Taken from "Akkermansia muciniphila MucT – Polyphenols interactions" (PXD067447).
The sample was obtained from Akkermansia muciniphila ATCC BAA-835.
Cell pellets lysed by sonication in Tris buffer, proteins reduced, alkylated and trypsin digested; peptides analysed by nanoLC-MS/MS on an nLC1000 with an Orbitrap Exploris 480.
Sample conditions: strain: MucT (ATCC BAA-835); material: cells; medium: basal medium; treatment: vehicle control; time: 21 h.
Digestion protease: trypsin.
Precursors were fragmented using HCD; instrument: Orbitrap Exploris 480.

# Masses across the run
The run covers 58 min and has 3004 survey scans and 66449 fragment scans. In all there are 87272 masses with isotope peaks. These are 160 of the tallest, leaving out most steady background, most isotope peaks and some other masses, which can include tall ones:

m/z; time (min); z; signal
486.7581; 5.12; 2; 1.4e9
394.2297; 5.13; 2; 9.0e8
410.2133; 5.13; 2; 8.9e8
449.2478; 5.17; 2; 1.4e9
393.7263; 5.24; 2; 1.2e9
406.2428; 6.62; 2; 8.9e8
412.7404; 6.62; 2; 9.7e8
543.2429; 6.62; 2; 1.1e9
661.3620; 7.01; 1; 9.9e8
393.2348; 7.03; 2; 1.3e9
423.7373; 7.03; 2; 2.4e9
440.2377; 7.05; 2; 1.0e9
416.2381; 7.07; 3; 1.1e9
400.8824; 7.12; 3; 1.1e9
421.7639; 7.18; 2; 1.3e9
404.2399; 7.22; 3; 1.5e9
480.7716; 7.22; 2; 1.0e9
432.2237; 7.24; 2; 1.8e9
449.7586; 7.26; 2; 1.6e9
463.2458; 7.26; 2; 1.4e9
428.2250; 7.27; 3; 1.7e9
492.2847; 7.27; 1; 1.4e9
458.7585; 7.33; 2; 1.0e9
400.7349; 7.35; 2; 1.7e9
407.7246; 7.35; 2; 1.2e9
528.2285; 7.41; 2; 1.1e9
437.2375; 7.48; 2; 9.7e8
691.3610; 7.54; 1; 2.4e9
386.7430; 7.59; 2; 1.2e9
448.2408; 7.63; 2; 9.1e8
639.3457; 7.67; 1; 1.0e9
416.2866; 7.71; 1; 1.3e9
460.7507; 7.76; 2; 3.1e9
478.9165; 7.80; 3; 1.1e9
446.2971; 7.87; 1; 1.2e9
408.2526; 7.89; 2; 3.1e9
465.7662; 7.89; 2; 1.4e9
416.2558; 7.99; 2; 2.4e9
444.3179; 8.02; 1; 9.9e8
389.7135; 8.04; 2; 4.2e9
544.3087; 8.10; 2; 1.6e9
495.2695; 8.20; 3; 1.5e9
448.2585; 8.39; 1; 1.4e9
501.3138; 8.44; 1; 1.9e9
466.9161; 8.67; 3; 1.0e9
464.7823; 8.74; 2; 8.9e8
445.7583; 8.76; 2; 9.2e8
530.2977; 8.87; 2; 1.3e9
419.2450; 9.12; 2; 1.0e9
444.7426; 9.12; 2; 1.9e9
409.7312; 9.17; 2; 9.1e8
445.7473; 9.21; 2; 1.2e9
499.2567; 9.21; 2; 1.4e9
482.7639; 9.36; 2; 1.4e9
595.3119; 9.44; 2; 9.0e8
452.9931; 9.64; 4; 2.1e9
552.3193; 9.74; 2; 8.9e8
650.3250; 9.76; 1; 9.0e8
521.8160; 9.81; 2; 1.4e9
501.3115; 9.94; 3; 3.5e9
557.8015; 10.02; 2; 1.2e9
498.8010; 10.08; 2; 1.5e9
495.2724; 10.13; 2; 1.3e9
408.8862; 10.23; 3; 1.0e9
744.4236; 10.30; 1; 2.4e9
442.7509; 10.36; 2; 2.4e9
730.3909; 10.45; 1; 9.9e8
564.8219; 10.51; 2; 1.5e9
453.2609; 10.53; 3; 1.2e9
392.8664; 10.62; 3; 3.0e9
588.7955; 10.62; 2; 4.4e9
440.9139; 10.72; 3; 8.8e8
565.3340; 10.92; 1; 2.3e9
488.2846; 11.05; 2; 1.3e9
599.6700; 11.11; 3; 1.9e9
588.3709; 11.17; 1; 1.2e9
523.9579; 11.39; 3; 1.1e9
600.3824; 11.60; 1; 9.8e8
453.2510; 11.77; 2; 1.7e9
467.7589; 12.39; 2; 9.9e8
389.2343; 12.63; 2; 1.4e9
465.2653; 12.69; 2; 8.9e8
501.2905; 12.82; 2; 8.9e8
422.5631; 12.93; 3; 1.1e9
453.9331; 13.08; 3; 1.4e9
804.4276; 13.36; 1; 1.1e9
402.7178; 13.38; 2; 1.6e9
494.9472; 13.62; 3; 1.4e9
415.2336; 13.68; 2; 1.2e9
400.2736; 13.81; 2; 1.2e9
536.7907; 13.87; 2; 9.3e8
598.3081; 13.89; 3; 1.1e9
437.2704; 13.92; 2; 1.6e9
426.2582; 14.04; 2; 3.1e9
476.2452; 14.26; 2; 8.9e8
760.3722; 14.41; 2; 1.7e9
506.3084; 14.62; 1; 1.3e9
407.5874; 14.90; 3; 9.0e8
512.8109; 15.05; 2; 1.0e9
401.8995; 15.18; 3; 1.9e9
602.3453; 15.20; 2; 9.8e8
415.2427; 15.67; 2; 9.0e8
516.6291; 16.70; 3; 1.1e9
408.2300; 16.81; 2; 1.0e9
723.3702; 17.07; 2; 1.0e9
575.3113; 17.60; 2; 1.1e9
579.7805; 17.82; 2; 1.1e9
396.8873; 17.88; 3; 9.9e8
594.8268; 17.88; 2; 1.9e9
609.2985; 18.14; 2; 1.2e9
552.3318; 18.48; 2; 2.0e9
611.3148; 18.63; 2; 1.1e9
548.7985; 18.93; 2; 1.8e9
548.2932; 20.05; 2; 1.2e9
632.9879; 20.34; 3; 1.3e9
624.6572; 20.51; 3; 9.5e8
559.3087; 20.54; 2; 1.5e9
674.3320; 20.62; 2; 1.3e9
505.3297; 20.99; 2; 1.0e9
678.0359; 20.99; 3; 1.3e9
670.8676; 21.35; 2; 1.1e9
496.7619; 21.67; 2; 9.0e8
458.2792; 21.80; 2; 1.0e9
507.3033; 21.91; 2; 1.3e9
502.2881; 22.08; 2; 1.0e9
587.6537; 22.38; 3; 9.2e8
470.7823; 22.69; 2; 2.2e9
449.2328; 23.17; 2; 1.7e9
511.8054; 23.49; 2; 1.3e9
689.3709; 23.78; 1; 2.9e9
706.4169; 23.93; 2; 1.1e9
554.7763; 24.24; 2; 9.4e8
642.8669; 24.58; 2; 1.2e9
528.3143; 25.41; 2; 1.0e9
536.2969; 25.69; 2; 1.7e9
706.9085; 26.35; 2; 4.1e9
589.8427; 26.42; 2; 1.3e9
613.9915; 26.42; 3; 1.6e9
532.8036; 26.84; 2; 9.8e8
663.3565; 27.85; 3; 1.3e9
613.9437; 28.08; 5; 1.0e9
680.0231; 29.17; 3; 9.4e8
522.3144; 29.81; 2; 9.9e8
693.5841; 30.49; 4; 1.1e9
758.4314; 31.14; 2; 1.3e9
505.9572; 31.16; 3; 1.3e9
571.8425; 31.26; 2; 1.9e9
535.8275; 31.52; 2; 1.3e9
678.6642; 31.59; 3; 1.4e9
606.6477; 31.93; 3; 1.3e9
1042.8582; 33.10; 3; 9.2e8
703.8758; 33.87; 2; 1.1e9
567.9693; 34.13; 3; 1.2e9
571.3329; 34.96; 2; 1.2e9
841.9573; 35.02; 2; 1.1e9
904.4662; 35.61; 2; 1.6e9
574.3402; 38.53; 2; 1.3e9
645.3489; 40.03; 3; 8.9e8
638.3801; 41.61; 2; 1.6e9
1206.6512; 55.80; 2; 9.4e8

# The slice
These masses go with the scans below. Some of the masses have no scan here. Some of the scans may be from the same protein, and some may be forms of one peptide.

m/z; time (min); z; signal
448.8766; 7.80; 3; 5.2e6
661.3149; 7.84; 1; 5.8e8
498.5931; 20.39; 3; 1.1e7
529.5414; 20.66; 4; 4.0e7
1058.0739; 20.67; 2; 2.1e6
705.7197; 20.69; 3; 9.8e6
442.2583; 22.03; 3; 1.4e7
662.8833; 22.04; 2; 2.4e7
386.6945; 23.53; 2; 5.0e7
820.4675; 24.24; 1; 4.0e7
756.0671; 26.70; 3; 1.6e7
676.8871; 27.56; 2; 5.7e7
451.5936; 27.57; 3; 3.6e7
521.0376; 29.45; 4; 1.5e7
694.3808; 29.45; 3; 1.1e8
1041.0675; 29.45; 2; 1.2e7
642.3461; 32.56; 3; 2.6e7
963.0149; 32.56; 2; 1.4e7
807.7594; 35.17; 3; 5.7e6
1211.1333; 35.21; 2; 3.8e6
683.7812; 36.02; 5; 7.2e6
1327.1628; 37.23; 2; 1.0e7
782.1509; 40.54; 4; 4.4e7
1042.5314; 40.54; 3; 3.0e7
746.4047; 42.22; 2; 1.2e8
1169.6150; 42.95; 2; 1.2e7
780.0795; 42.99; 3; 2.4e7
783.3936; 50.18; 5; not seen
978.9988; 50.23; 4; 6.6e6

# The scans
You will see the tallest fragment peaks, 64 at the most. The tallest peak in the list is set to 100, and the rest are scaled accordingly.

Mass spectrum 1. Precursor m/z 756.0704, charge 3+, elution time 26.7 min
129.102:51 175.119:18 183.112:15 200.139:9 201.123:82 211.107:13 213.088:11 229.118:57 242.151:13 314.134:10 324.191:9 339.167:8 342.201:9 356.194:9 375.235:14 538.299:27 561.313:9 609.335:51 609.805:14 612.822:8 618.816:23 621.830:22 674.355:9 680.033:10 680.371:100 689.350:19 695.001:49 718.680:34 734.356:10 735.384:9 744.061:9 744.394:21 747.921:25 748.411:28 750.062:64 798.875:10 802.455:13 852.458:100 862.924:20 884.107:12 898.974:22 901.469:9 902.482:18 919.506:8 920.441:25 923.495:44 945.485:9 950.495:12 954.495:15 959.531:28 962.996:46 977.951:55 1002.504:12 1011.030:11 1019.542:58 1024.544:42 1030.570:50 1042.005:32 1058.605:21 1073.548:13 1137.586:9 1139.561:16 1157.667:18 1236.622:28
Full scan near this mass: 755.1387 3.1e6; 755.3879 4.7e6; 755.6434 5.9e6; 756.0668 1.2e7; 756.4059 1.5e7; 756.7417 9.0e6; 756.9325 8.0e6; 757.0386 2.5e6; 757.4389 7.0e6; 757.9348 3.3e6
Assignment: EVIQFREKPDTATAAAYLSR, 99%
From: mannose-1-phosphate guanylyltransferase (Amuc_1192, B2URD2)
Peak identities:
175.12	y1
375.24	y3
538.30	y4
609.34	y5
680.37	y6
852.46	y8
923.50	y9
1024.54	y10
1139.56	y11
1236.62	y12
618.82	y12^2+
898.97	y16^2+
963.00	y17^2+
1019.54	y18^2+
680.03	y18^3+
229.12	b2
342.20	b3
902.48	b7
1030.57	b8
621.83	b10^2+
609.81	y12-H2O^2+
674.36	y13-NH3^2+
1011.03	y18-NH3^2+
211.11	b2-H2O
324.19	b3-H2O
612.82	b10-H2O^2+
201.12	a2
750.06	precursor-H2O^3+
213.09	PD internal
242.15	IQ internal
314.13	PDT internal
561.31	FREK internal

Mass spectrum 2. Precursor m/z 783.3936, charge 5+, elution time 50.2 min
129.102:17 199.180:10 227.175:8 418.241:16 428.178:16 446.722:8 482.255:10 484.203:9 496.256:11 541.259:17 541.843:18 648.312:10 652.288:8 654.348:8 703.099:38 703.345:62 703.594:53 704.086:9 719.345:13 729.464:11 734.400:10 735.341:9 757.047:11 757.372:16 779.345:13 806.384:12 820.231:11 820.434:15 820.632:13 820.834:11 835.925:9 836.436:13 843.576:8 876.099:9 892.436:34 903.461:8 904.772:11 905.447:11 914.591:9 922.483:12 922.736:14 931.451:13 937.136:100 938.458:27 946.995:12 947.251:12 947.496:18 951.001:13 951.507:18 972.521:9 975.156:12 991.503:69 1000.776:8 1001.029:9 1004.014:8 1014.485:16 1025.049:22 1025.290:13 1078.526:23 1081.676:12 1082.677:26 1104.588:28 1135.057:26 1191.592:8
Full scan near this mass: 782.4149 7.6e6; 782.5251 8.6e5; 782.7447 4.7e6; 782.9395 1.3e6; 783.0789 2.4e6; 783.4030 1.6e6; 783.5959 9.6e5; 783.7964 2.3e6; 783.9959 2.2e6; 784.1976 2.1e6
Assignment: AADPHGVMLVIPSDQLIQDQDSFRTLMKAAMDTAAR, 90%
From: mannose-1-phosphate guanylyltransferase (Amuc_1192, B2URD2)
Peak identities:
418.24	y4
735.34	y7
806.38	y8
1014.49	y18^2+
1078.53	y19^2+
719.35	y19^3+
1135.06	y20^2+
757.05	y20^3+
1191.59	y21^2+
904.77	y24^3+
937.14	y25^3+
648.31	b7
779.35	b8
892.44	b9
446.72	b9^2+
991.50	b10
496.26	b10^2+
1104.59	b11
757.37	b15-H2O^2+
428.18	PSDQ internal
541.26	PSDQL internal
654.35	PSDQLI internal

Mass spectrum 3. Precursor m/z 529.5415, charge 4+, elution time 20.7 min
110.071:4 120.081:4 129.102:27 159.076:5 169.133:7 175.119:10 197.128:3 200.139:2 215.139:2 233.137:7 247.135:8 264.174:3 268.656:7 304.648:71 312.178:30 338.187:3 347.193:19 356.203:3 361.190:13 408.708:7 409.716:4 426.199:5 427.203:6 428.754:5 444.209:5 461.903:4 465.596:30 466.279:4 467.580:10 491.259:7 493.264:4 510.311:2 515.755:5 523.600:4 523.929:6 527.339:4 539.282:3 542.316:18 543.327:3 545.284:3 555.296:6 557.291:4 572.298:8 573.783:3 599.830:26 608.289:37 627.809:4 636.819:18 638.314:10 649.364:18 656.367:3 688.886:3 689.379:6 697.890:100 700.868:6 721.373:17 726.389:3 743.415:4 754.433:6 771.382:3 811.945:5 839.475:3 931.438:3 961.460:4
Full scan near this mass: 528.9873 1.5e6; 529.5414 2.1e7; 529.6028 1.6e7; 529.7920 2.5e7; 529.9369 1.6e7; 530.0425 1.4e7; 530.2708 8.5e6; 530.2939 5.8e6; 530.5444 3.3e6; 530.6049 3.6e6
Assignment: RQAHDIPVDNIISEPVRR, 99%
From: mannose-1-phosphate guanylyltransferase (Amuc_1192, B2URD2)
Peak identities:
175.12	y1
527.34	y4
264.17	y4^2+
743.42	y6
428.75	y7^2+
542.32	y9^2+
599.83	y10^2+
649.36	y11^2+
697.89	y12^2+
465.60	y12^3+
754.43	y13^2+
811.95	y14^2+
356.20	b3
493.26	b4
247.14	b4^2+
608.29	b5
304.65	b5^2+
721.37	b6
361.19	b6^2+
409.72	b7^2+
573.78	b10^2+
510.31	y4-NH3
726.39	y6-NH3
839.48	y7-NH3
688.89	y12-H2O^2+
689.38	y12-NH3^2+
169.13	PV-CO internal
197.13	PV internal
426.20	PVDN internal
539.28	PVDNI internal
110.07	immonium H

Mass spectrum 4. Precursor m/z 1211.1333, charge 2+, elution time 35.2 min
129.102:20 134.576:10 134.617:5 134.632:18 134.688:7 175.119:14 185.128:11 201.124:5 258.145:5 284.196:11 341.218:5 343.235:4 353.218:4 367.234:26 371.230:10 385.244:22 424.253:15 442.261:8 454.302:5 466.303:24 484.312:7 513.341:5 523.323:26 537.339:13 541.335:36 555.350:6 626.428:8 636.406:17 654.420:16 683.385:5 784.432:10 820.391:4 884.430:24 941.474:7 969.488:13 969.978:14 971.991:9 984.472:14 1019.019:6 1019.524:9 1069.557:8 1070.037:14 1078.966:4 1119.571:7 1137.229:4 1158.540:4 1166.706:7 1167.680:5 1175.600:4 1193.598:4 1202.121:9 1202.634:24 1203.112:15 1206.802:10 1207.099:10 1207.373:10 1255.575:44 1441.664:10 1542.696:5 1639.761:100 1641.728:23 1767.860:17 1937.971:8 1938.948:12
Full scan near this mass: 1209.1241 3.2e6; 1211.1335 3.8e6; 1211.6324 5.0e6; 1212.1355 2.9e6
Assignment: ALVTVGIKPTWPC(pam)PSYGYIER, 90%
From: mannose-1-phosphate guanylyltransferase (Amuc_1192, B2URD2)
Peak identities:
175.12	y1
984.47	y8
1158.54	y9
1255.58	y10
1441.66	y11
1542.70	y12
1639.76	y13
820.39	y13^2+
1767.86	y14
884.43	y14^2+
1937.97	y16
969.49	y16^2+
1019.02	y17^2+
1069.56	y18^2+
1175.60	y20^2+
185.13	b2
284.20	b3
385.24	b4
484.31	b5
541.34	b6
654.42	b7
1166.71	b11
367.23	b4-H2O
466.30	b5-H2O
523.32	b6-H2O
636.41	b7-H2O
513.34	a6
626.43	a7
1202.12	precursor-H2O^2+
1202.63	precursor-NH3^2+
201.12	VT internal
258.15	TVG internal
371.23	TVGI internal
1019.52	y17^2+ isotope

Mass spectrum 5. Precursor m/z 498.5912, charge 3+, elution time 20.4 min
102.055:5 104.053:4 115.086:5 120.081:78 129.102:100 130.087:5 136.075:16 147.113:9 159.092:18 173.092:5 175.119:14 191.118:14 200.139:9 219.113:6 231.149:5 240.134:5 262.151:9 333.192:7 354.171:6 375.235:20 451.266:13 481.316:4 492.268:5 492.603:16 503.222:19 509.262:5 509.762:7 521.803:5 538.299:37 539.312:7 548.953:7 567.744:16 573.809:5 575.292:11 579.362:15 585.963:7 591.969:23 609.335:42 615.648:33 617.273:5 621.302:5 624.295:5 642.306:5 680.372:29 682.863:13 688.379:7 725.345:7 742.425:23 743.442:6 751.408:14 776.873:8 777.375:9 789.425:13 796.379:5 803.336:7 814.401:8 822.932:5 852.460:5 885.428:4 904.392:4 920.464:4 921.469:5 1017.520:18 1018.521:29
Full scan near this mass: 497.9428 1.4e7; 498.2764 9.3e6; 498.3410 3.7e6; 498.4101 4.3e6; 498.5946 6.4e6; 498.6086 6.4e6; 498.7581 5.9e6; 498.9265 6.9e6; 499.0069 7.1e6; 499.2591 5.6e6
Against scan 1, this peptide measures about 772.44 Da lighter. The peaks in common include scan 1's y1, y3, y4, y5, y6 and y8.
Assignment: EKPDTATAAAYLSR, 99%
From: mannose-1-phosphate guanylyltransferase (Amuc_1192, B2URD2)
Peak identities:
175.12	y1
262.15	y2
375.24	y3
538.30	y4
609.34	y5
680.37	y6
751.41	y7
852.46	y8
682.86	y13^2+
642.31	b6
814.40	b8
885.43	b9
240.13	b2-H2O
624.30	b6-H2O
725.35	b7-H2O
796.38	b8-H2O
102.06	a1
136.08	immonium Y
Looks chimeric with: KFAKPMTLNQWK [z=3] - y1 147.11, y2 333.19, y4 575.29, y5 688.38, y6 789.43, y7 920.46, y8 1017.52

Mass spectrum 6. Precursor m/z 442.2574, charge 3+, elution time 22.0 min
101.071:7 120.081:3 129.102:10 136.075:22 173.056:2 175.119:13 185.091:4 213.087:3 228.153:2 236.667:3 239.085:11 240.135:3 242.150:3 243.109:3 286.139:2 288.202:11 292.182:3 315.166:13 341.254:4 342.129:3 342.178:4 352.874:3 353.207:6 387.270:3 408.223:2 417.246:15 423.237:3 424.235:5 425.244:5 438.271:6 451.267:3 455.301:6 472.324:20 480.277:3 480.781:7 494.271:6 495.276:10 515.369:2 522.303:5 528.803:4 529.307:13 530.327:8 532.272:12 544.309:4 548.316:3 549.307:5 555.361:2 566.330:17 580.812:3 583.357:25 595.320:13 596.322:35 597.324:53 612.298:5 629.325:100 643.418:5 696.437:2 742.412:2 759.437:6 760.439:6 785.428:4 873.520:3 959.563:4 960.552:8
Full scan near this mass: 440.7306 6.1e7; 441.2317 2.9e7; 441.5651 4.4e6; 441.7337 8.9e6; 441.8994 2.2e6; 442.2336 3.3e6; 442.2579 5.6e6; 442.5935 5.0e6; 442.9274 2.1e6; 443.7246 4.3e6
Assignment: KIVNQLPDELR, 99%
From: mannose-1-phosphate guanylyltransferase (Amuc_1192, B2URD2)
Peak identities:
175.12	y1
288.20	y2
417.25	y3
532.27	y4
629.33	y5
315.17	y5^2+
742.41	y6
341.25	b3
455.30	b4
228.15	b4^2+
583.36	b5
292.18	b5^2+
696.44	b6
612.30	y5-NH3
438.27	b4-NH3
566.33	b5-NH3
555.36	a5
185.09	PD-CO internal
213.09	PD internal
242.15	QL internal
243.11	NQ internal
342.13	PDE internal
342.18	VNQ internal
101.07	immonium Q
Looks chimeric with: DGITATFR [z=2] - b2 173.06, b3 286.14, y3 423.24, y4 494.27, y5 595.32

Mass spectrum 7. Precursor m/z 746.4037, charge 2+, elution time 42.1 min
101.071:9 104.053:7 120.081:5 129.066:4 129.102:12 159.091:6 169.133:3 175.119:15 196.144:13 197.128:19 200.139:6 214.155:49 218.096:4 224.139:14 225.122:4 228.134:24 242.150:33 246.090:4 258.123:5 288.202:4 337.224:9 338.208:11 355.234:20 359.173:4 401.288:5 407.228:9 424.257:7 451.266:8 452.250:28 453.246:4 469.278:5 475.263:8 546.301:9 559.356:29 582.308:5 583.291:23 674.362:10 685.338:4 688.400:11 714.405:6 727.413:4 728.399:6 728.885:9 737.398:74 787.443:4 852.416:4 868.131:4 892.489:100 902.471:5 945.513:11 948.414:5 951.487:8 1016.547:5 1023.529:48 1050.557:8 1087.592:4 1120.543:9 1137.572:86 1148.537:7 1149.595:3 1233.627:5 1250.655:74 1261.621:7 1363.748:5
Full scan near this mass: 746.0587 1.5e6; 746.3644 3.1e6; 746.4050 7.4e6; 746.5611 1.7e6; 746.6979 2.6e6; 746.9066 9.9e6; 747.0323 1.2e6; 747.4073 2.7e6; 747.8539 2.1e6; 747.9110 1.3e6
Assignment: QLLNMFGEGTLLR, 99%
From: mannose-1-phosphate guanylyltransferase (Amuc_1192, B2URD2)
Peak identities:
175.12	y1
288.20	y2
401.29	y3
559.36	y5
688.40	y6
892.49	y8
1023.53	y9
1137.57	y10
1250.66	y11
1363.75	y12
242.15	b2
355.23	b3
469.28	b4
727.41	y7-H2O
728.40	y7-NH3
1120.54	y10-NH3
1233.63	y11-NH3
224.14	b2-H2O
225.12	b2-NH3
337.22	b3-H2O
338.21	b3-NH3
451.27	b4-H2O
452.25	b4-NH3
582.31	b5-H2O
583.29	b5-NH3
101.07	a1
214.16	a2
737.40	precursor-H2O^2+
200.14	LN-CO internal
218.10	NM-CO internal
228.13	LN internal
246.09	NM internal
359.17	LNM internal
104.05	immonium M
120.08	immonium F

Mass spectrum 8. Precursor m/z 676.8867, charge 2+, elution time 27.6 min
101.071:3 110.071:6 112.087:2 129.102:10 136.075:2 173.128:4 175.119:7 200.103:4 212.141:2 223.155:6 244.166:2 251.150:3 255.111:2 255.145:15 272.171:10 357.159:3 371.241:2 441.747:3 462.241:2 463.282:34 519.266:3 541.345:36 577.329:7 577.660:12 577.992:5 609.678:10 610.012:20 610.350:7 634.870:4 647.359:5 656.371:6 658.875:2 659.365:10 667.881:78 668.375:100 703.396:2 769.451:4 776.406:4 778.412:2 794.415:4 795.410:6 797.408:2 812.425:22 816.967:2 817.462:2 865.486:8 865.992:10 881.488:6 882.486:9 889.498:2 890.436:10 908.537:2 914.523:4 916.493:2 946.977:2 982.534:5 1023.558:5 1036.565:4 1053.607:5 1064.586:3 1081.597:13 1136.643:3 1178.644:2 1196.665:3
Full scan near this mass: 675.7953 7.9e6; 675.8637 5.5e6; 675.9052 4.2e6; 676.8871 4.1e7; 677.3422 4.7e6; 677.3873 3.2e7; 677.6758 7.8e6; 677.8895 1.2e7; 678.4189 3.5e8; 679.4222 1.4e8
Assignment: QAIDRLDGLVPR, 99%
From: mannose-1-phosphate guanylyltransferase (Amuc_1192, B2URD2)
Peak identities:
175.12	y1
272.17	y2
371.24	y3
541.35	y5
656.37	y6
769.45	y7
463.28	y8^2+
577.33	y10^2+
200.10	b2
812.43	b7
982.53	b9
1081.60	b10
1178.64	b11
255.15	y2-NH3
908.54	y8-NH3
1023.56	y9-NH3
1136.64	y10-NH3
794.42	b7-H2O
795.41	b7-NH3
1064.59	b10-NH3
101.07	a1
1053.61	a10
667.88	precursor-H2O^2+
668.38	precursor-NH3^2+
112.09	immonium R-NH3

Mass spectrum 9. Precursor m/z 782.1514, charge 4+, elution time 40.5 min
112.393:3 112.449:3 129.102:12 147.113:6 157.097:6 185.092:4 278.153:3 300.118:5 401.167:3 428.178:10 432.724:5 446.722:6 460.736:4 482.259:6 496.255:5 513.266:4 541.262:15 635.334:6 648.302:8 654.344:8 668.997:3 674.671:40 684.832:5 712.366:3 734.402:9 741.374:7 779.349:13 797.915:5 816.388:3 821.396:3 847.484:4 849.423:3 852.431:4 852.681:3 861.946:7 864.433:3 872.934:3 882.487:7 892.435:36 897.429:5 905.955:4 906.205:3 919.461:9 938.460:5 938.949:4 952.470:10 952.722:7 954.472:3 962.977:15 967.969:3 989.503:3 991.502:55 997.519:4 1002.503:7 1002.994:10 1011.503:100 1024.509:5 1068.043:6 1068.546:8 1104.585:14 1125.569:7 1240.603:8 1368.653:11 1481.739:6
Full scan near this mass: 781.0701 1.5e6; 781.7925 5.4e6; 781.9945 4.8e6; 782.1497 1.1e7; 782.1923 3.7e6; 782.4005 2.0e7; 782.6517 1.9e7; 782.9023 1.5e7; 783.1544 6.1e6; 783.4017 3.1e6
Relative to scan 2, the neutral mass is about 787.36 Da lighter. Recurring here: that scan's b8, b9, b9^2+, b10, b10^2+ and b11. Shifted by that mass, divided by the ion's charge: scan 2's y19^2+ to 684.83 (y11^2+ here), y20^2+ to 741.37 (y12^2+ here), y21^2+ to 797.92 (y13^2+ here), y25^3+ to 674.67 (y17^3+ here).
Assignment: AADPHGVMLVIPSDQLIQDQDSFRTLMK, 99%
From: mannose-1-phosphate guanylyltransferase (Amuc_1192, B2URD2)
Peak identities:
147.11	y1
278.15	y2
882.49	y7
997.52	y8
1125.57	y9
1240.60	y10
1368.65	y11
684.83	y11^2+
1481.74	y12
741.37	y12^2+
797.92	y13^2+
861.95	y14^2+
919.46	y15^2+
962.98	y16^2+
1011.50	y17^2+
674.67	y17^3+
1068.04	y18^2+
712.37	y18^3+
779.35	b8
892.44	b9
446.72	b9^2+
991.50	b10
496.26	b10^2+
1104.59	b11
129.10	y1-H2O
1002.50	y17-H2O^2+
1002.99	y17-NH3^2+
157.10	GV internal
185.09	PS internal
300.12	PSD internal
428.18	PSDQ internal
541.26	PSDQL internal
635.33	PHGVML internal
654.34	PSDQLI internal
1068.55	y18^2+ isotope

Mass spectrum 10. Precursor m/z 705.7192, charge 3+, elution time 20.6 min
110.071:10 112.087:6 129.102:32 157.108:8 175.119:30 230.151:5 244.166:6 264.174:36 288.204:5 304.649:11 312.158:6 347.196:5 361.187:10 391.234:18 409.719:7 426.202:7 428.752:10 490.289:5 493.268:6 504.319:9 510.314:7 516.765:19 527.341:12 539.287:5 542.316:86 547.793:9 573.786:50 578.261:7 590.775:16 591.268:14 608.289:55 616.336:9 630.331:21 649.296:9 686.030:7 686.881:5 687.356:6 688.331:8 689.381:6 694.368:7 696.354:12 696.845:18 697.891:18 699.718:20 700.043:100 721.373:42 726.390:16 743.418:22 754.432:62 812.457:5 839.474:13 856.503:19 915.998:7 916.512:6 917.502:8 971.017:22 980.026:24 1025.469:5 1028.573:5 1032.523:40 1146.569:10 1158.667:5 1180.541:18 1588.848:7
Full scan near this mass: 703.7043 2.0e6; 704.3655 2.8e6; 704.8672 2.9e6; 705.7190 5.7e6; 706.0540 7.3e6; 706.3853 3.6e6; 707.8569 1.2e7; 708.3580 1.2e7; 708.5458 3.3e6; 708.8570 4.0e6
Same neutral mass as scan 3, at another charge and at about the same time. Shared peaks include that scan's y1, y4, y4^2+, y6, y7^2+, y9^2+, y12^2+ and y13^2+.
Assignment: RQAHDIPVDNIISEPVRR, 99%
From: mannose-1-phosphate guanylyltransferase (Amuc_1192, B2URD2)
Peak identities:
175.12	y1
527.34	y4
264.17	y4^2+
743.42	y6
856.50	y7
428.75	y7^2+
542.32	y9^2+
697.89	y12^2+
754.43	y13^2+
916.00	y16^2+
980.03	y17^2+
493.27	b4
608.29	b5
304.65	b5^2+
721.37	b6
361.19	b6^2+
409.72	b7^2+
917.50	b8
1032.52	b9
516.77	b9^2+
1146.57	b10
573.79	b10^2+
630.33	b11^2+
971.02	b17^2+
157.11	y1-H2O
510.31	y4-NH3
726.39	y6-NH3
839.47	y7-NH3
689.38	y12-NH3^2+
591.27	b5-NH3
699.72	precursor-H2O^3+
700.04	precursor-NH3^3+
312.16	PVD internal
426.20	PVDN internal
110.07	immonium H
112.09	immonium R-NH3

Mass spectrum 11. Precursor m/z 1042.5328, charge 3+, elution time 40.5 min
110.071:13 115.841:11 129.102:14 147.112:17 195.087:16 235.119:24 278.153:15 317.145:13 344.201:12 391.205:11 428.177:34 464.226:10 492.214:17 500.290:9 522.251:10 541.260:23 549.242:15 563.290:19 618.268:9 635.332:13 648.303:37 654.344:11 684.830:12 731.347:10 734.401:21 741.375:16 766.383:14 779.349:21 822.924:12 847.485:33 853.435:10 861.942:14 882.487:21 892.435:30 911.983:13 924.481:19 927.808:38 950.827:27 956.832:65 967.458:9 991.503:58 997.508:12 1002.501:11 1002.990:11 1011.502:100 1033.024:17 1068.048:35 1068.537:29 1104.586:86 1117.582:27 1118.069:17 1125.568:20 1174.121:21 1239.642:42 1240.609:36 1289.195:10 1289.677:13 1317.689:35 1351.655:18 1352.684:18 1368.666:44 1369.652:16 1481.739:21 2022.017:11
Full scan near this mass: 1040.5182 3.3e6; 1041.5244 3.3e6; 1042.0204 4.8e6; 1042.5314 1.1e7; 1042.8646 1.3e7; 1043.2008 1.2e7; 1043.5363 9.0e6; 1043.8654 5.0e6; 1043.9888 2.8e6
The same neutral mass as scan 9, in a different charge state and at about the same time. Recurring here: that scan's y10, y11, y11^2+, y12, y12^2+, y14^2+, y17^2+ and y18^2+.
Assignment: AADPHGVMLVIPSDQLIQDQDSFRTLMK, 99%
From: mannose-1-phosphate guanylyltransferase (Amuc_1192, B2URD2)
Peak identities:
147.11	y1
278.15	y2
882.49	y7
997.51	y8
1125.57	y9
563.29	y9^2+
1240.61	y10
1368.67	y11
684.83	y11^2+
1481.74	y12
741.38	y12^2+
861.94	y14^2+
2022.02	y17
1011.50	y17^2+
1068.05	y18^2+
1117.58	y19^2+
1174.12	y20^2+
1239.64	y21^2+
1317.69	y23^2+
956.83	y25^3+
492.21	b5
549.24	b6
648.30	b7
779.35	b8
892.44	b9
991.50	b10
1104.59	b11
766.38	b15^2+
822.92	b16^2+
129.10	y1-H2O
853.44	y14-NH3^2+
1002.50	y17-H2O^2+
1002.99	y17-NH3^2+
464.23	a5
195.09	HG internal
235.12	PH internal
344.20	VML internal
428.18	PSDQ internal
522.25	PHGVM internal
541.26	PSDQL internal
635.33	PHGVML internal
654.34	PSDQLI internal
110.07	immonium H

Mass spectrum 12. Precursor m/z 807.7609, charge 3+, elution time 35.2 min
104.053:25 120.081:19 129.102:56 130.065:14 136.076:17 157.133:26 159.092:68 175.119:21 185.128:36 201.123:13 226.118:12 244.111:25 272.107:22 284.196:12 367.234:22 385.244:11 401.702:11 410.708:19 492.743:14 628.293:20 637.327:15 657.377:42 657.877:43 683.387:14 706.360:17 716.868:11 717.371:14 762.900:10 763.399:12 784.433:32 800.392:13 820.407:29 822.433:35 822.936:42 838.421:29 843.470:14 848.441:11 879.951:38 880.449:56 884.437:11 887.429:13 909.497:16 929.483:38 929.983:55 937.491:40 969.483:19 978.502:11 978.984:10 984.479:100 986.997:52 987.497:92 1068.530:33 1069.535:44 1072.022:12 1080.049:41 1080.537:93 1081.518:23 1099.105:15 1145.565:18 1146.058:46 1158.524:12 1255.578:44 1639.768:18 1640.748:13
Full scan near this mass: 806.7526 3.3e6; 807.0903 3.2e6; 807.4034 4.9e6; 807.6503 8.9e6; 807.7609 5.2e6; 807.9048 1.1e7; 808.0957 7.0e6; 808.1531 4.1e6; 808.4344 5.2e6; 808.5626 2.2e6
Same neutral mass as scan 4, in a different charge state and at about the same time. Recurring here: scan 4's y1, y8, y9, y10, y13, y14^2+, y16^2+ and y18^2+.
Assignment: ALVTVGIKPTWPC(pam)PSYGYIER, 90%
From: mannose-1-phosphate guanylyltransferase (Amuc_1192, B2URD2)
Peak identities:
175.12	y1
637.33	y5
800.39	y6
887.43	y7
984.48	y8
492.74	y8^2+
1158.52	y9
1255.58	y10
628.29	y10^2+
1639.77	y13
884.44	y14^2+
969.48	y16^2+
1069.54	y18^2+
185.13	b2
284.20	b3
385.24	b4
367.23	b4-H2O
157.13	a2
136.08	immonium Y
159.09	immonium W

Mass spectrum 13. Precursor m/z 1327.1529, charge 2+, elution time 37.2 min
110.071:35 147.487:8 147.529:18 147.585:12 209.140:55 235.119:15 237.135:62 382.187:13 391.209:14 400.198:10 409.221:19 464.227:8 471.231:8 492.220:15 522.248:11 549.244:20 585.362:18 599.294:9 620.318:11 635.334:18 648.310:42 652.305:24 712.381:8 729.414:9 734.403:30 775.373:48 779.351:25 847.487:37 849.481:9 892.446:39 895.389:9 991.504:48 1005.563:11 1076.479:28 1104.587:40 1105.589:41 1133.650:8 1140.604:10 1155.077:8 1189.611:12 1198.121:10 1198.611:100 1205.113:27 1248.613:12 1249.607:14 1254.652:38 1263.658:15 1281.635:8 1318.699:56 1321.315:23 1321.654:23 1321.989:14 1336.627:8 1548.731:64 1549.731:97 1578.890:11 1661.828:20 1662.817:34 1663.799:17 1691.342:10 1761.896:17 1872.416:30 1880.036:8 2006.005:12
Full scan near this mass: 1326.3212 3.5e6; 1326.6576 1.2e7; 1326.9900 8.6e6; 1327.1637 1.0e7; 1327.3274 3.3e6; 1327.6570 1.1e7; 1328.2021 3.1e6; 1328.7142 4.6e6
Assignment: AADPHGVMLVIPSDQ(deam)LIQDQDSFR, 40%; else AADPHGVMLVIPSDQLIQDQDSFR as its M+1 isotope, 10%; else AADPHGVMLVIPSDQLIQ(deam)DQDSFR, 5%
From: mannose-1-phosphate guanylyltransferase (Amuc_1192, B2URD2), if the peptide is right
Peak identities (top candidate):
409.22	y3
652.31	y5
895.39	y7
1549.73	y13
775.37	y13^2+
1662.82	y14
1761.90	y15
2006.01	y17
1198.61	y21^2+
492.22	b5
549.24	b6
648.31	b7
779.35	b8
892.45	b9
991.50	b10
1104.59	b11
391.21	y3-H2O
1189.61	y21-H2O^2+
464.23	a5
620.32	a7
235.12	PH internal
522.25	PHGVM internal
635.33	PHGVML internal
110.07	immonium H
1105.59	b11 isotope

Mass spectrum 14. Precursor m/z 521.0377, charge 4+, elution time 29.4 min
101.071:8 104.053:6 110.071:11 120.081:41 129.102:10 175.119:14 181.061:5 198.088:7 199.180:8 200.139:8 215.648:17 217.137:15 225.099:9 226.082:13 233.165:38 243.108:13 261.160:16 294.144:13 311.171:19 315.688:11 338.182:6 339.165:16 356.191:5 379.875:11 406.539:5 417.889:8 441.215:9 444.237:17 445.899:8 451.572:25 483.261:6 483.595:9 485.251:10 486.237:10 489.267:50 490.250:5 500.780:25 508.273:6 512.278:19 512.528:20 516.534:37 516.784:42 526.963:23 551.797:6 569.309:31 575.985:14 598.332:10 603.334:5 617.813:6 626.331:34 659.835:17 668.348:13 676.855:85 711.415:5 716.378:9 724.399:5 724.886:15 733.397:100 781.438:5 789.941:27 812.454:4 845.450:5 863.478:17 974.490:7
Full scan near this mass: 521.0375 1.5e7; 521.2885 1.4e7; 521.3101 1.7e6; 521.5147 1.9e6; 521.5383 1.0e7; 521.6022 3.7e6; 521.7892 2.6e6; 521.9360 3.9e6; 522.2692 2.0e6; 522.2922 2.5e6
Assignment: QNIFILTNHLQEAEVRR, 99%
From: mannose-1-phosphate guanylyltransferase (Amuc_1192, B2URD2)
Peak identities:
175.12	y1
215.65	y3^2+
315.69	y5^2+
444.24	y7^2+
500.78	y8^2+
569.31	y9^2+
379.88	y9^3+
626.33	y10^2+
417.89	y10^3+
676.86	y11^2+
451.57	y11^3+
733.40	y12^2+
489.27	y12^3+
789.94	y13^2+
526.96	y13^3+
863.48	y14^2+
575.99	y14^3+
243.11	b2
356.19	b3
617.81	y10-NH3^2+
668.35	y11-NH3^2+
724.89	y12-NH3^2+
225.10	b2-H2O
226.08	b2-NH3
338.18	b3-H2O
339.17	b3-NH3
485.25	b4-H2O
486.24	b4-NH3
598.33	b5-H2O
711.42	b6-H2O
101.07	a1
516.53	precursor-H2O^4+
516.78	precursor-NH3^4+
233.17	IF-CO internal
261.16	IF internal
110.07	immonium H
120.08	immonium F

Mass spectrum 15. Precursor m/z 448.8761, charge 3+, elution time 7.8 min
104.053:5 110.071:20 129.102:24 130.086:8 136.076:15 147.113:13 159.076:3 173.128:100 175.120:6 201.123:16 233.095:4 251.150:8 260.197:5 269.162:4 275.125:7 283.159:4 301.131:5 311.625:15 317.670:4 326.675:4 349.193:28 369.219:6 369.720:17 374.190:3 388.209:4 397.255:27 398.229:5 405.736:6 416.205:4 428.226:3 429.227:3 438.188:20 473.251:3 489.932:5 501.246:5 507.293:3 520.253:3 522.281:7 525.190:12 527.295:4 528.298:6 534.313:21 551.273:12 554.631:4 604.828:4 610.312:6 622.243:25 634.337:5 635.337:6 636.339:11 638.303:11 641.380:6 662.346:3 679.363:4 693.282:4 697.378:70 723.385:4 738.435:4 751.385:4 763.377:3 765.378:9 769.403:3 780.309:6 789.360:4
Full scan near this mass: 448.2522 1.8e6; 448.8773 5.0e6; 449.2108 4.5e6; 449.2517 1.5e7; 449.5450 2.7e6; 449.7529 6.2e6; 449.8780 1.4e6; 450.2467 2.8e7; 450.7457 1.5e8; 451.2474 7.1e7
Assignment: GKEIHSAPGCSCR, 90%
From: mannose-1-phosphate guanylyltransferase (Amuc_1192, B2URD2)
Peak identities:
175.12	y1
525.19	y5
622.24	y6
311.63	y6^2+
693.28	y7
780.31	y8
283.16	b5^2+
326.68	b6^2+
723.39	b7
634.34	b6-H2O
317.67	b6-H2O^2+
110.07	immonium H
Looks chimeric with: SIYHHIK [z=2] - y1 147.11, b2 201.12, y2 260.20, y3 397.26, b4 501.25, y4 534.31, b5 638.30, y5 697.38, b6 751.39

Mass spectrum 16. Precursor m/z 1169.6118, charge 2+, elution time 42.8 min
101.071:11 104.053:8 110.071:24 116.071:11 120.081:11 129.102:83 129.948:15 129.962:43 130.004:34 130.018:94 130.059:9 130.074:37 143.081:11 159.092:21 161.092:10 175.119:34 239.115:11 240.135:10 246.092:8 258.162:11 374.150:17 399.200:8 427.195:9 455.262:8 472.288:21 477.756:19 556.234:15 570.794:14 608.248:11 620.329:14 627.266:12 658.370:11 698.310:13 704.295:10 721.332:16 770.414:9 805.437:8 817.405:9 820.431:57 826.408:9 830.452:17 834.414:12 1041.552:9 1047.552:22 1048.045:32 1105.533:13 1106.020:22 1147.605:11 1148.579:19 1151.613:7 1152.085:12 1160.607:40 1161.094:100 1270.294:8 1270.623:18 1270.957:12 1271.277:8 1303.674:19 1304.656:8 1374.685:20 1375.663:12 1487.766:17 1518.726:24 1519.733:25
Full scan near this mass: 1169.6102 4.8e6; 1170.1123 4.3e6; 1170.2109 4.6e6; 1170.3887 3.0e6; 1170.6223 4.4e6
Assignment: MNQYALILAGGSGTRFWPLSR, 90%
From: mannose-1-phosphate guanylyltransferase (Amuc_1192, B2URD2)
Peak identities:
175.12	y1
472.29	y4
658.37	y5
805.44	y6
246.09	b2
374.15	b3
608.25	b5
721.33	b6
834.41	b7
455.26	y4-NH3
1374.69	y13-NH3
1487.77	y14-NH3
1160.61	precursor-H2O^2+
1161.09	precursor-NH3^2+
101.07	immonium Q
104.05	immonium M
120.08	immonium F
159.09	immonium W

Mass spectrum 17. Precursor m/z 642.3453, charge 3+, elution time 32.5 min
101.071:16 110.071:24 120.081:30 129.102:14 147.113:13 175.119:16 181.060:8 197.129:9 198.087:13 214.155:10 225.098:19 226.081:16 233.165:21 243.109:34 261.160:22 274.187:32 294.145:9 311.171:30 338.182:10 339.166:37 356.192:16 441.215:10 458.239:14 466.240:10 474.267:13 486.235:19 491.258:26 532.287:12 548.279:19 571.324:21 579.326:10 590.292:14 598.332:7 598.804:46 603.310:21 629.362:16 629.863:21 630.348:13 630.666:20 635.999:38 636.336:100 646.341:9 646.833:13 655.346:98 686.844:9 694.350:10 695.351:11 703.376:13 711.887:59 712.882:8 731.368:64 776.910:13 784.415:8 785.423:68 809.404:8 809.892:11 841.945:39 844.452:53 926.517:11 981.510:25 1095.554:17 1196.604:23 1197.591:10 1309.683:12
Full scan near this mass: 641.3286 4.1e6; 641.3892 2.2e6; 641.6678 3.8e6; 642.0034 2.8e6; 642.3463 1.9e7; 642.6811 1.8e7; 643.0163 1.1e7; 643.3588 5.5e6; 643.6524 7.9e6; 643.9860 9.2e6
Against scan 14, this peptide measures about 156.11 Da lighter. The peaks in common include scan 14's b2, b3 and y1. Shifted by that mass, divided by the ion's charge: scan 14's y9^2+ to 491.26 (y8^2+ here), y10^2+ to 548.28 (y9^2+ here), y11^2+ to 598.80 (y10^2+ here), y12^2+ to 655.35 (y11^2+ here), y13^2+ to 711.89 (y12^2+ here).
Assignment: QNIFILTNHLQEAEVR, 99%
From: mannose-1-phosphate guanylyltransferase (Amuc_1192, B2URD2)
Peak identities:
175.12	y1
274.19	y2
474.27	y4
603.31	y5
731.37	y6
844.45	y7
981.51	y8
491.26	y8^2+
1095.55	y9
548.28	y9^2+
1196.60	y10
598.80	y10^2+
1309.68	y11
655.35	y11^2+
711.89	y12^2+
785.42	y13^2+
243.11	b2
356.19	b3
590.29	y10-NH3^2+
646.34	y11-H2O^2+
646.83	y11-NH3^2+
703.38	y12-NH3^2+
776.91	y13-NH3^2+
225.10	b2-H2O
226.08	b2-NH3
338.18	b3-H2O
339.17	b3-NH3
486.24	b4-NH3
598.33	b5-H2O
926.52	b8-H2O
532.29	b9-H2O^2+
101.07	a1
233.17	IF-CO internal
261.16	IF internal
466.24	LTNH internal
110.07	immonium H
120.08	immonium F

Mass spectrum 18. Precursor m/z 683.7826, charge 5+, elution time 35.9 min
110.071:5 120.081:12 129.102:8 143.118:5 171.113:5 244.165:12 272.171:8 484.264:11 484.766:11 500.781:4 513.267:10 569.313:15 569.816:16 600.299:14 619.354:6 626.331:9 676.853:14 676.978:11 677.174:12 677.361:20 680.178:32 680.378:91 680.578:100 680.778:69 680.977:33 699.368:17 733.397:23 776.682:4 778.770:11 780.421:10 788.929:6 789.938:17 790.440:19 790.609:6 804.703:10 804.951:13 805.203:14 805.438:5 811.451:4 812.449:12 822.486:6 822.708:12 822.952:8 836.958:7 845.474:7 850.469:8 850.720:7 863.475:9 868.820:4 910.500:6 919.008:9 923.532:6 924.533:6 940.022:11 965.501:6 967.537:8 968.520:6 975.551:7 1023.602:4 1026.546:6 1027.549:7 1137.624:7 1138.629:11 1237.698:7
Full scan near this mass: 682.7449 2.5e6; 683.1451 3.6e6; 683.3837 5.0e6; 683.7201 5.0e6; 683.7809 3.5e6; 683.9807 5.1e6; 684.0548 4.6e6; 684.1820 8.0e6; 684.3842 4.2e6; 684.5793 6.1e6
Against scan 14, this peptide measures about 1333.75 Da heavier. The peaks in common include that scan's y8^2+, y9^2+, y10^2+, y11^2+, y12^2+, y13^2+ and y14^2+.
Assignment: QAIDRLDGLVPRQNIFILTNHLQEAEVRR, 90%
From: mannose-1-phosphate guanylyltransferase (Amuc_1192, B2URD2)
Peak identities:
500.78	y8^2+
1137.62	y9
569.31	y9^2+
626.33	y10^2+
676.85	y11^2+
733.40	y12^2+
789.94	y13^2+
863.48	y14^2+
778.77	y19^3+
788.93	b14^2+
845.47	b15^2+
919.01	b16^2+
975.55	b17^2+
968.52	y16-NH3^2+
965.50	b9-NH3
780.42	b14-NH3^2+
836.96	b15-NH3^2+
910.50	b16-NH3^2+
680.18	precursor-H2O^5+
680.38	precursor-NH3^5+
110.07	immonium H
120.08	immonium F
569.82	y9^2+ isotope
680.58	precursor-NH3^5+ isotope
680.78	precursor-NH3^5+ 2nd isotope
680.98	precursor-NH3^5+ 3rd isotope
790.44	y13^2+ isotope
Looks chimeric with: VAPVRATDLVDVIVSGPDPK [z=3] - b2 171.11, y2 244.17, y5 513.27, y6 600.30, y7 699.37, y8 812.45, b9 923.53, y10 1026.55

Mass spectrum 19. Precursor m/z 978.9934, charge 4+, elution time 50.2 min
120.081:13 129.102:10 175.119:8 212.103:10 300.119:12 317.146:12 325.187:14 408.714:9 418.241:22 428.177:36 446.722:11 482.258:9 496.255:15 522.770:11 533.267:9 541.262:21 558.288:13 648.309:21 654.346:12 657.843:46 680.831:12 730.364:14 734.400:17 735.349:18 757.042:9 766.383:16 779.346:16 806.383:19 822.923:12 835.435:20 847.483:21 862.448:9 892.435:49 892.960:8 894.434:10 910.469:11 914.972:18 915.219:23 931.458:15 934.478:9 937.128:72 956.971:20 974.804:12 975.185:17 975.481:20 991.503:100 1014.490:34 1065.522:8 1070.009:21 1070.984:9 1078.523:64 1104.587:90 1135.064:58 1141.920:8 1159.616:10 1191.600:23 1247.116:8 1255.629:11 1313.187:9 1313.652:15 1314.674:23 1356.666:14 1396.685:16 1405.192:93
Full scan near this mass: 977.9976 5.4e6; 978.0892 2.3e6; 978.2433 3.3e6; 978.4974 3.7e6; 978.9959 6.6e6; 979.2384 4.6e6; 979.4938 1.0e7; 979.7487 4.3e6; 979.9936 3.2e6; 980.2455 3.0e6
The same neutral mass as scan 2, in a different charge state and at about the same time. Recurring here: scan 2's y7, y8, y18^2+, y19^2+, y20^2+, y20^3+, y21^2+ and y25^3+.
Assignment: AADPHGVMLVIPSDQLIQDQDSFRTLMKAAMDTAAR, 99%
From: mannose-1-phosphate guanylyltransferase (Amuc_1192, B2URD2)
Peak identities:
175.12	y1
418.24	y4
533.27	y5
735.35	y7
806.38	y8
934.48	y9
1065.52	y10
835.44	y15^2+
956.97	y17^2+
1014.49	y18^2+
1078.52	y19^2+
1135.06	y20^2+
757.04	y20^3+
1191.60	y21^2+
1255.63	y22^2+
1356.67	y24^2+
1405.19	y25^2+
937.13	y25^3+
648.31	b7
779.35	b8
892.44	b9
446.72	b9^2+
991.50	b10
496.26	b10^2+
1104.59	b11
766.38	b15^2+
822.92	b16^2+
1070.01	y19-NH3^2+
1247.12	y22-NH3^2+
1396.69	y25-NH3^2+
300.12	PSD internal
428.18	PSDQ internal
541.26	PSDQL internal
654.35	PSDQLI internal
120.08	immonium F

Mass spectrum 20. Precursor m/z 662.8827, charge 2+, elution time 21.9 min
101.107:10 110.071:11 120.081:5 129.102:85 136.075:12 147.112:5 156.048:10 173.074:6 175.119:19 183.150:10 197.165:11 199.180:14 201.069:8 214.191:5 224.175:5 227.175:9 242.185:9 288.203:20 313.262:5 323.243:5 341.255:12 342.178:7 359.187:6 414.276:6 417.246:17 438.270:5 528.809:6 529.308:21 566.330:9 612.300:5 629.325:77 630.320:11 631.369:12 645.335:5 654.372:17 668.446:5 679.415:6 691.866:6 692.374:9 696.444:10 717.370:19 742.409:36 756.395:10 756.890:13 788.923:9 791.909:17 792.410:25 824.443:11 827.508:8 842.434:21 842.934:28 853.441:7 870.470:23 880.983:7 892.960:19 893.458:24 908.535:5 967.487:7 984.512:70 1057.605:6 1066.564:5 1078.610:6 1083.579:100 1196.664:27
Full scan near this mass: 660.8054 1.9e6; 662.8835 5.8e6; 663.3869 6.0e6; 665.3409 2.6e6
Same neutral mass as scan 6, in a different charge state and at about the same time. Recurring here: that scan's b3, b6, y1, y2, y3, y5 and y6.
Assignment: KIVNQLPDELR, 99%
From: mannose-1-phosphate guanylyltransferase (Amuc_1192, B2URD2)
Peak identities:
175.12	y1
288.20	y2
417.25	y3
629.33	y5
742.41	y6
870.47	y7
984.51	y8
1083.58	y9
1196.66	y10
242.19	b2
341.26	b3
696.44	b6
612.30	y5-NH3
853.44	y7-NH3
967.49	y8-NH3
224.18	b2-H2O
323.24	b3-H2O
438.27	b4-NH3
566.33	b5-NH3
679.42	b6-NH3
101.11	a1
214.19	a2
313.26	a3
668.45	a6
654.37	precursor-NH3^2+
342.18	VNQ internal

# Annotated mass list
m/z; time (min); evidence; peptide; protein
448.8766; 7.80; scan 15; GKEIHSAPGCSCR; mannose-1-phosphate guanylyltransferase (B2URD2)
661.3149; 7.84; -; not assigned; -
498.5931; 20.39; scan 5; EKPDTATAAAYLSR; mannose-1-phosphate guanylyltransferase (B2URD2)
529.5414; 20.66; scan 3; RQAHDIPVDNIISEPVRR; mannose-1-phosphate guanylyltransferase (B2URD2)
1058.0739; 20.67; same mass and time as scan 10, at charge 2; RQAHDIPVDNIISEPVRR; mannose-1-phosphate guanylyltransferase (B2URD2)
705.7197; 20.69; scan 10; RQAHDIPVDNIISEPVRR; mannose-1-phosphate guanylyltransferase (B2URD2)
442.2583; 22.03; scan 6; KIVNQLPDELR; mannose-1-phosphate guanylyltransferase (B2URD2)
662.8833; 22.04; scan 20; KIVNQLPDELR; mannose-1-phosphate guanylyltransferase (B2URD2)
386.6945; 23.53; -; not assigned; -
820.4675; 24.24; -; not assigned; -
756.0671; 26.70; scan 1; EVIQFREKPDTATAAAYLSR; mannose-1-phosphate guanylyltransferase (B2URD2)
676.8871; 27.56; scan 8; QAIDRLDGLVPR; mannose-1-phosphate guanylyltransferase (B2URD2)
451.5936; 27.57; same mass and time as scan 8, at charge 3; QAIDRLDGLVPR; mannose-1-phosphate guanylyltransferase (B2URD2)
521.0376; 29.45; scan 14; QNIFILTNHLQEAEVRR; mannose-1-phosphate guanylyltransferase (B2URD2)
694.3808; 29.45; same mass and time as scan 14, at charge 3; QNIFILTNHLQEAEVRR; mannose-1-phosphate guanylyltransferase (B2URD2)
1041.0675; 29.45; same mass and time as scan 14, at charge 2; QNIFILTNHLQEAEVRR; mannose-1-phosphate guanylyltransferase (B2URD2)
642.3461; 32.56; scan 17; QNIFILTNHLQEAEVR; mannose-1-phosphate guanylyltransferase (B2URD2)
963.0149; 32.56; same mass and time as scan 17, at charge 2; QNIFILTNHLQEAEVR; mannose-1-phosphate guanylyltransferase (B2URD2)
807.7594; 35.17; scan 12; ALVTVGIKPTWPC(pam)PSYGYIER; mannose-1-phosphate guanylyltransferase (B2URD2)
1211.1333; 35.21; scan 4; ALVTVGIKPTWPC(pam)PSYGYIER; mannose-1-phosphate guanylyltransferase (B2URD2)
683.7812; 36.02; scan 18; QAIDRLDGLVPRQNIFILTNHLQEAEVRR; mannose-1-phosphate guanylyltransferase (B2URD2)
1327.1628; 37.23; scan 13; AADPHGVMLVIPSDQ(deam)LIQDQDSFR (only a guess); mannose-1-phosphate guanylyltransferase (B2URD2), if the peptide is right
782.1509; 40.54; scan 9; AADPHGVMLVIPSDQLIQDQDSFRTLMK; mannose-1-phosphate guanylyltransferase (B2URD2)
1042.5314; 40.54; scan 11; AADPHGVMLVIPSDQLIQDQDSFRTLMK; mannose-1-phosphate guanylyltransferase (B2URD2)
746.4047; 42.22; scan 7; QLLNMFGEGTLLR; mannose-1-phosphate guanylyltransferase (B2URD2)
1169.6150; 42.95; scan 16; MNQYALILAGGSGTRFWPLSR; mannose-1-phosphate guanylyltransferase (B2URD2)
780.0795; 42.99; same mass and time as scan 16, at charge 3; MNQYALILAGGSGTRFWPLSR; mannose-1-phosphate guanylyltransferase (B2URD2)
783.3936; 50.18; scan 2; AADPHGVMLVIPSDQLIQDQDSFRTLMKAAMDTAAR; mannose-1-phosphate guanylyltransferase (B2URD2)
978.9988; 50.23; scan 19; AADPHGVMLVIPSDQLIQDQDSFRTLMKAAMDTAAR; mannose-1-phosphate guanylyltransferase (B2URD2)

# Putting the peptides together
- Scans 1, 2, 3, 4, 5, 6, 7, 8, 9, 10, 11, 12, 14, 15, 16, 17, 18, 19 and 20: 14 peptides of mannose-1-phosphate guanylyltransferase (Amuc_1192, B2URD2). These scans cover residues 1-21, 27-85, 100-135, 138-191 and 342-352 of its 352 residues. Scan 13 may belong here too.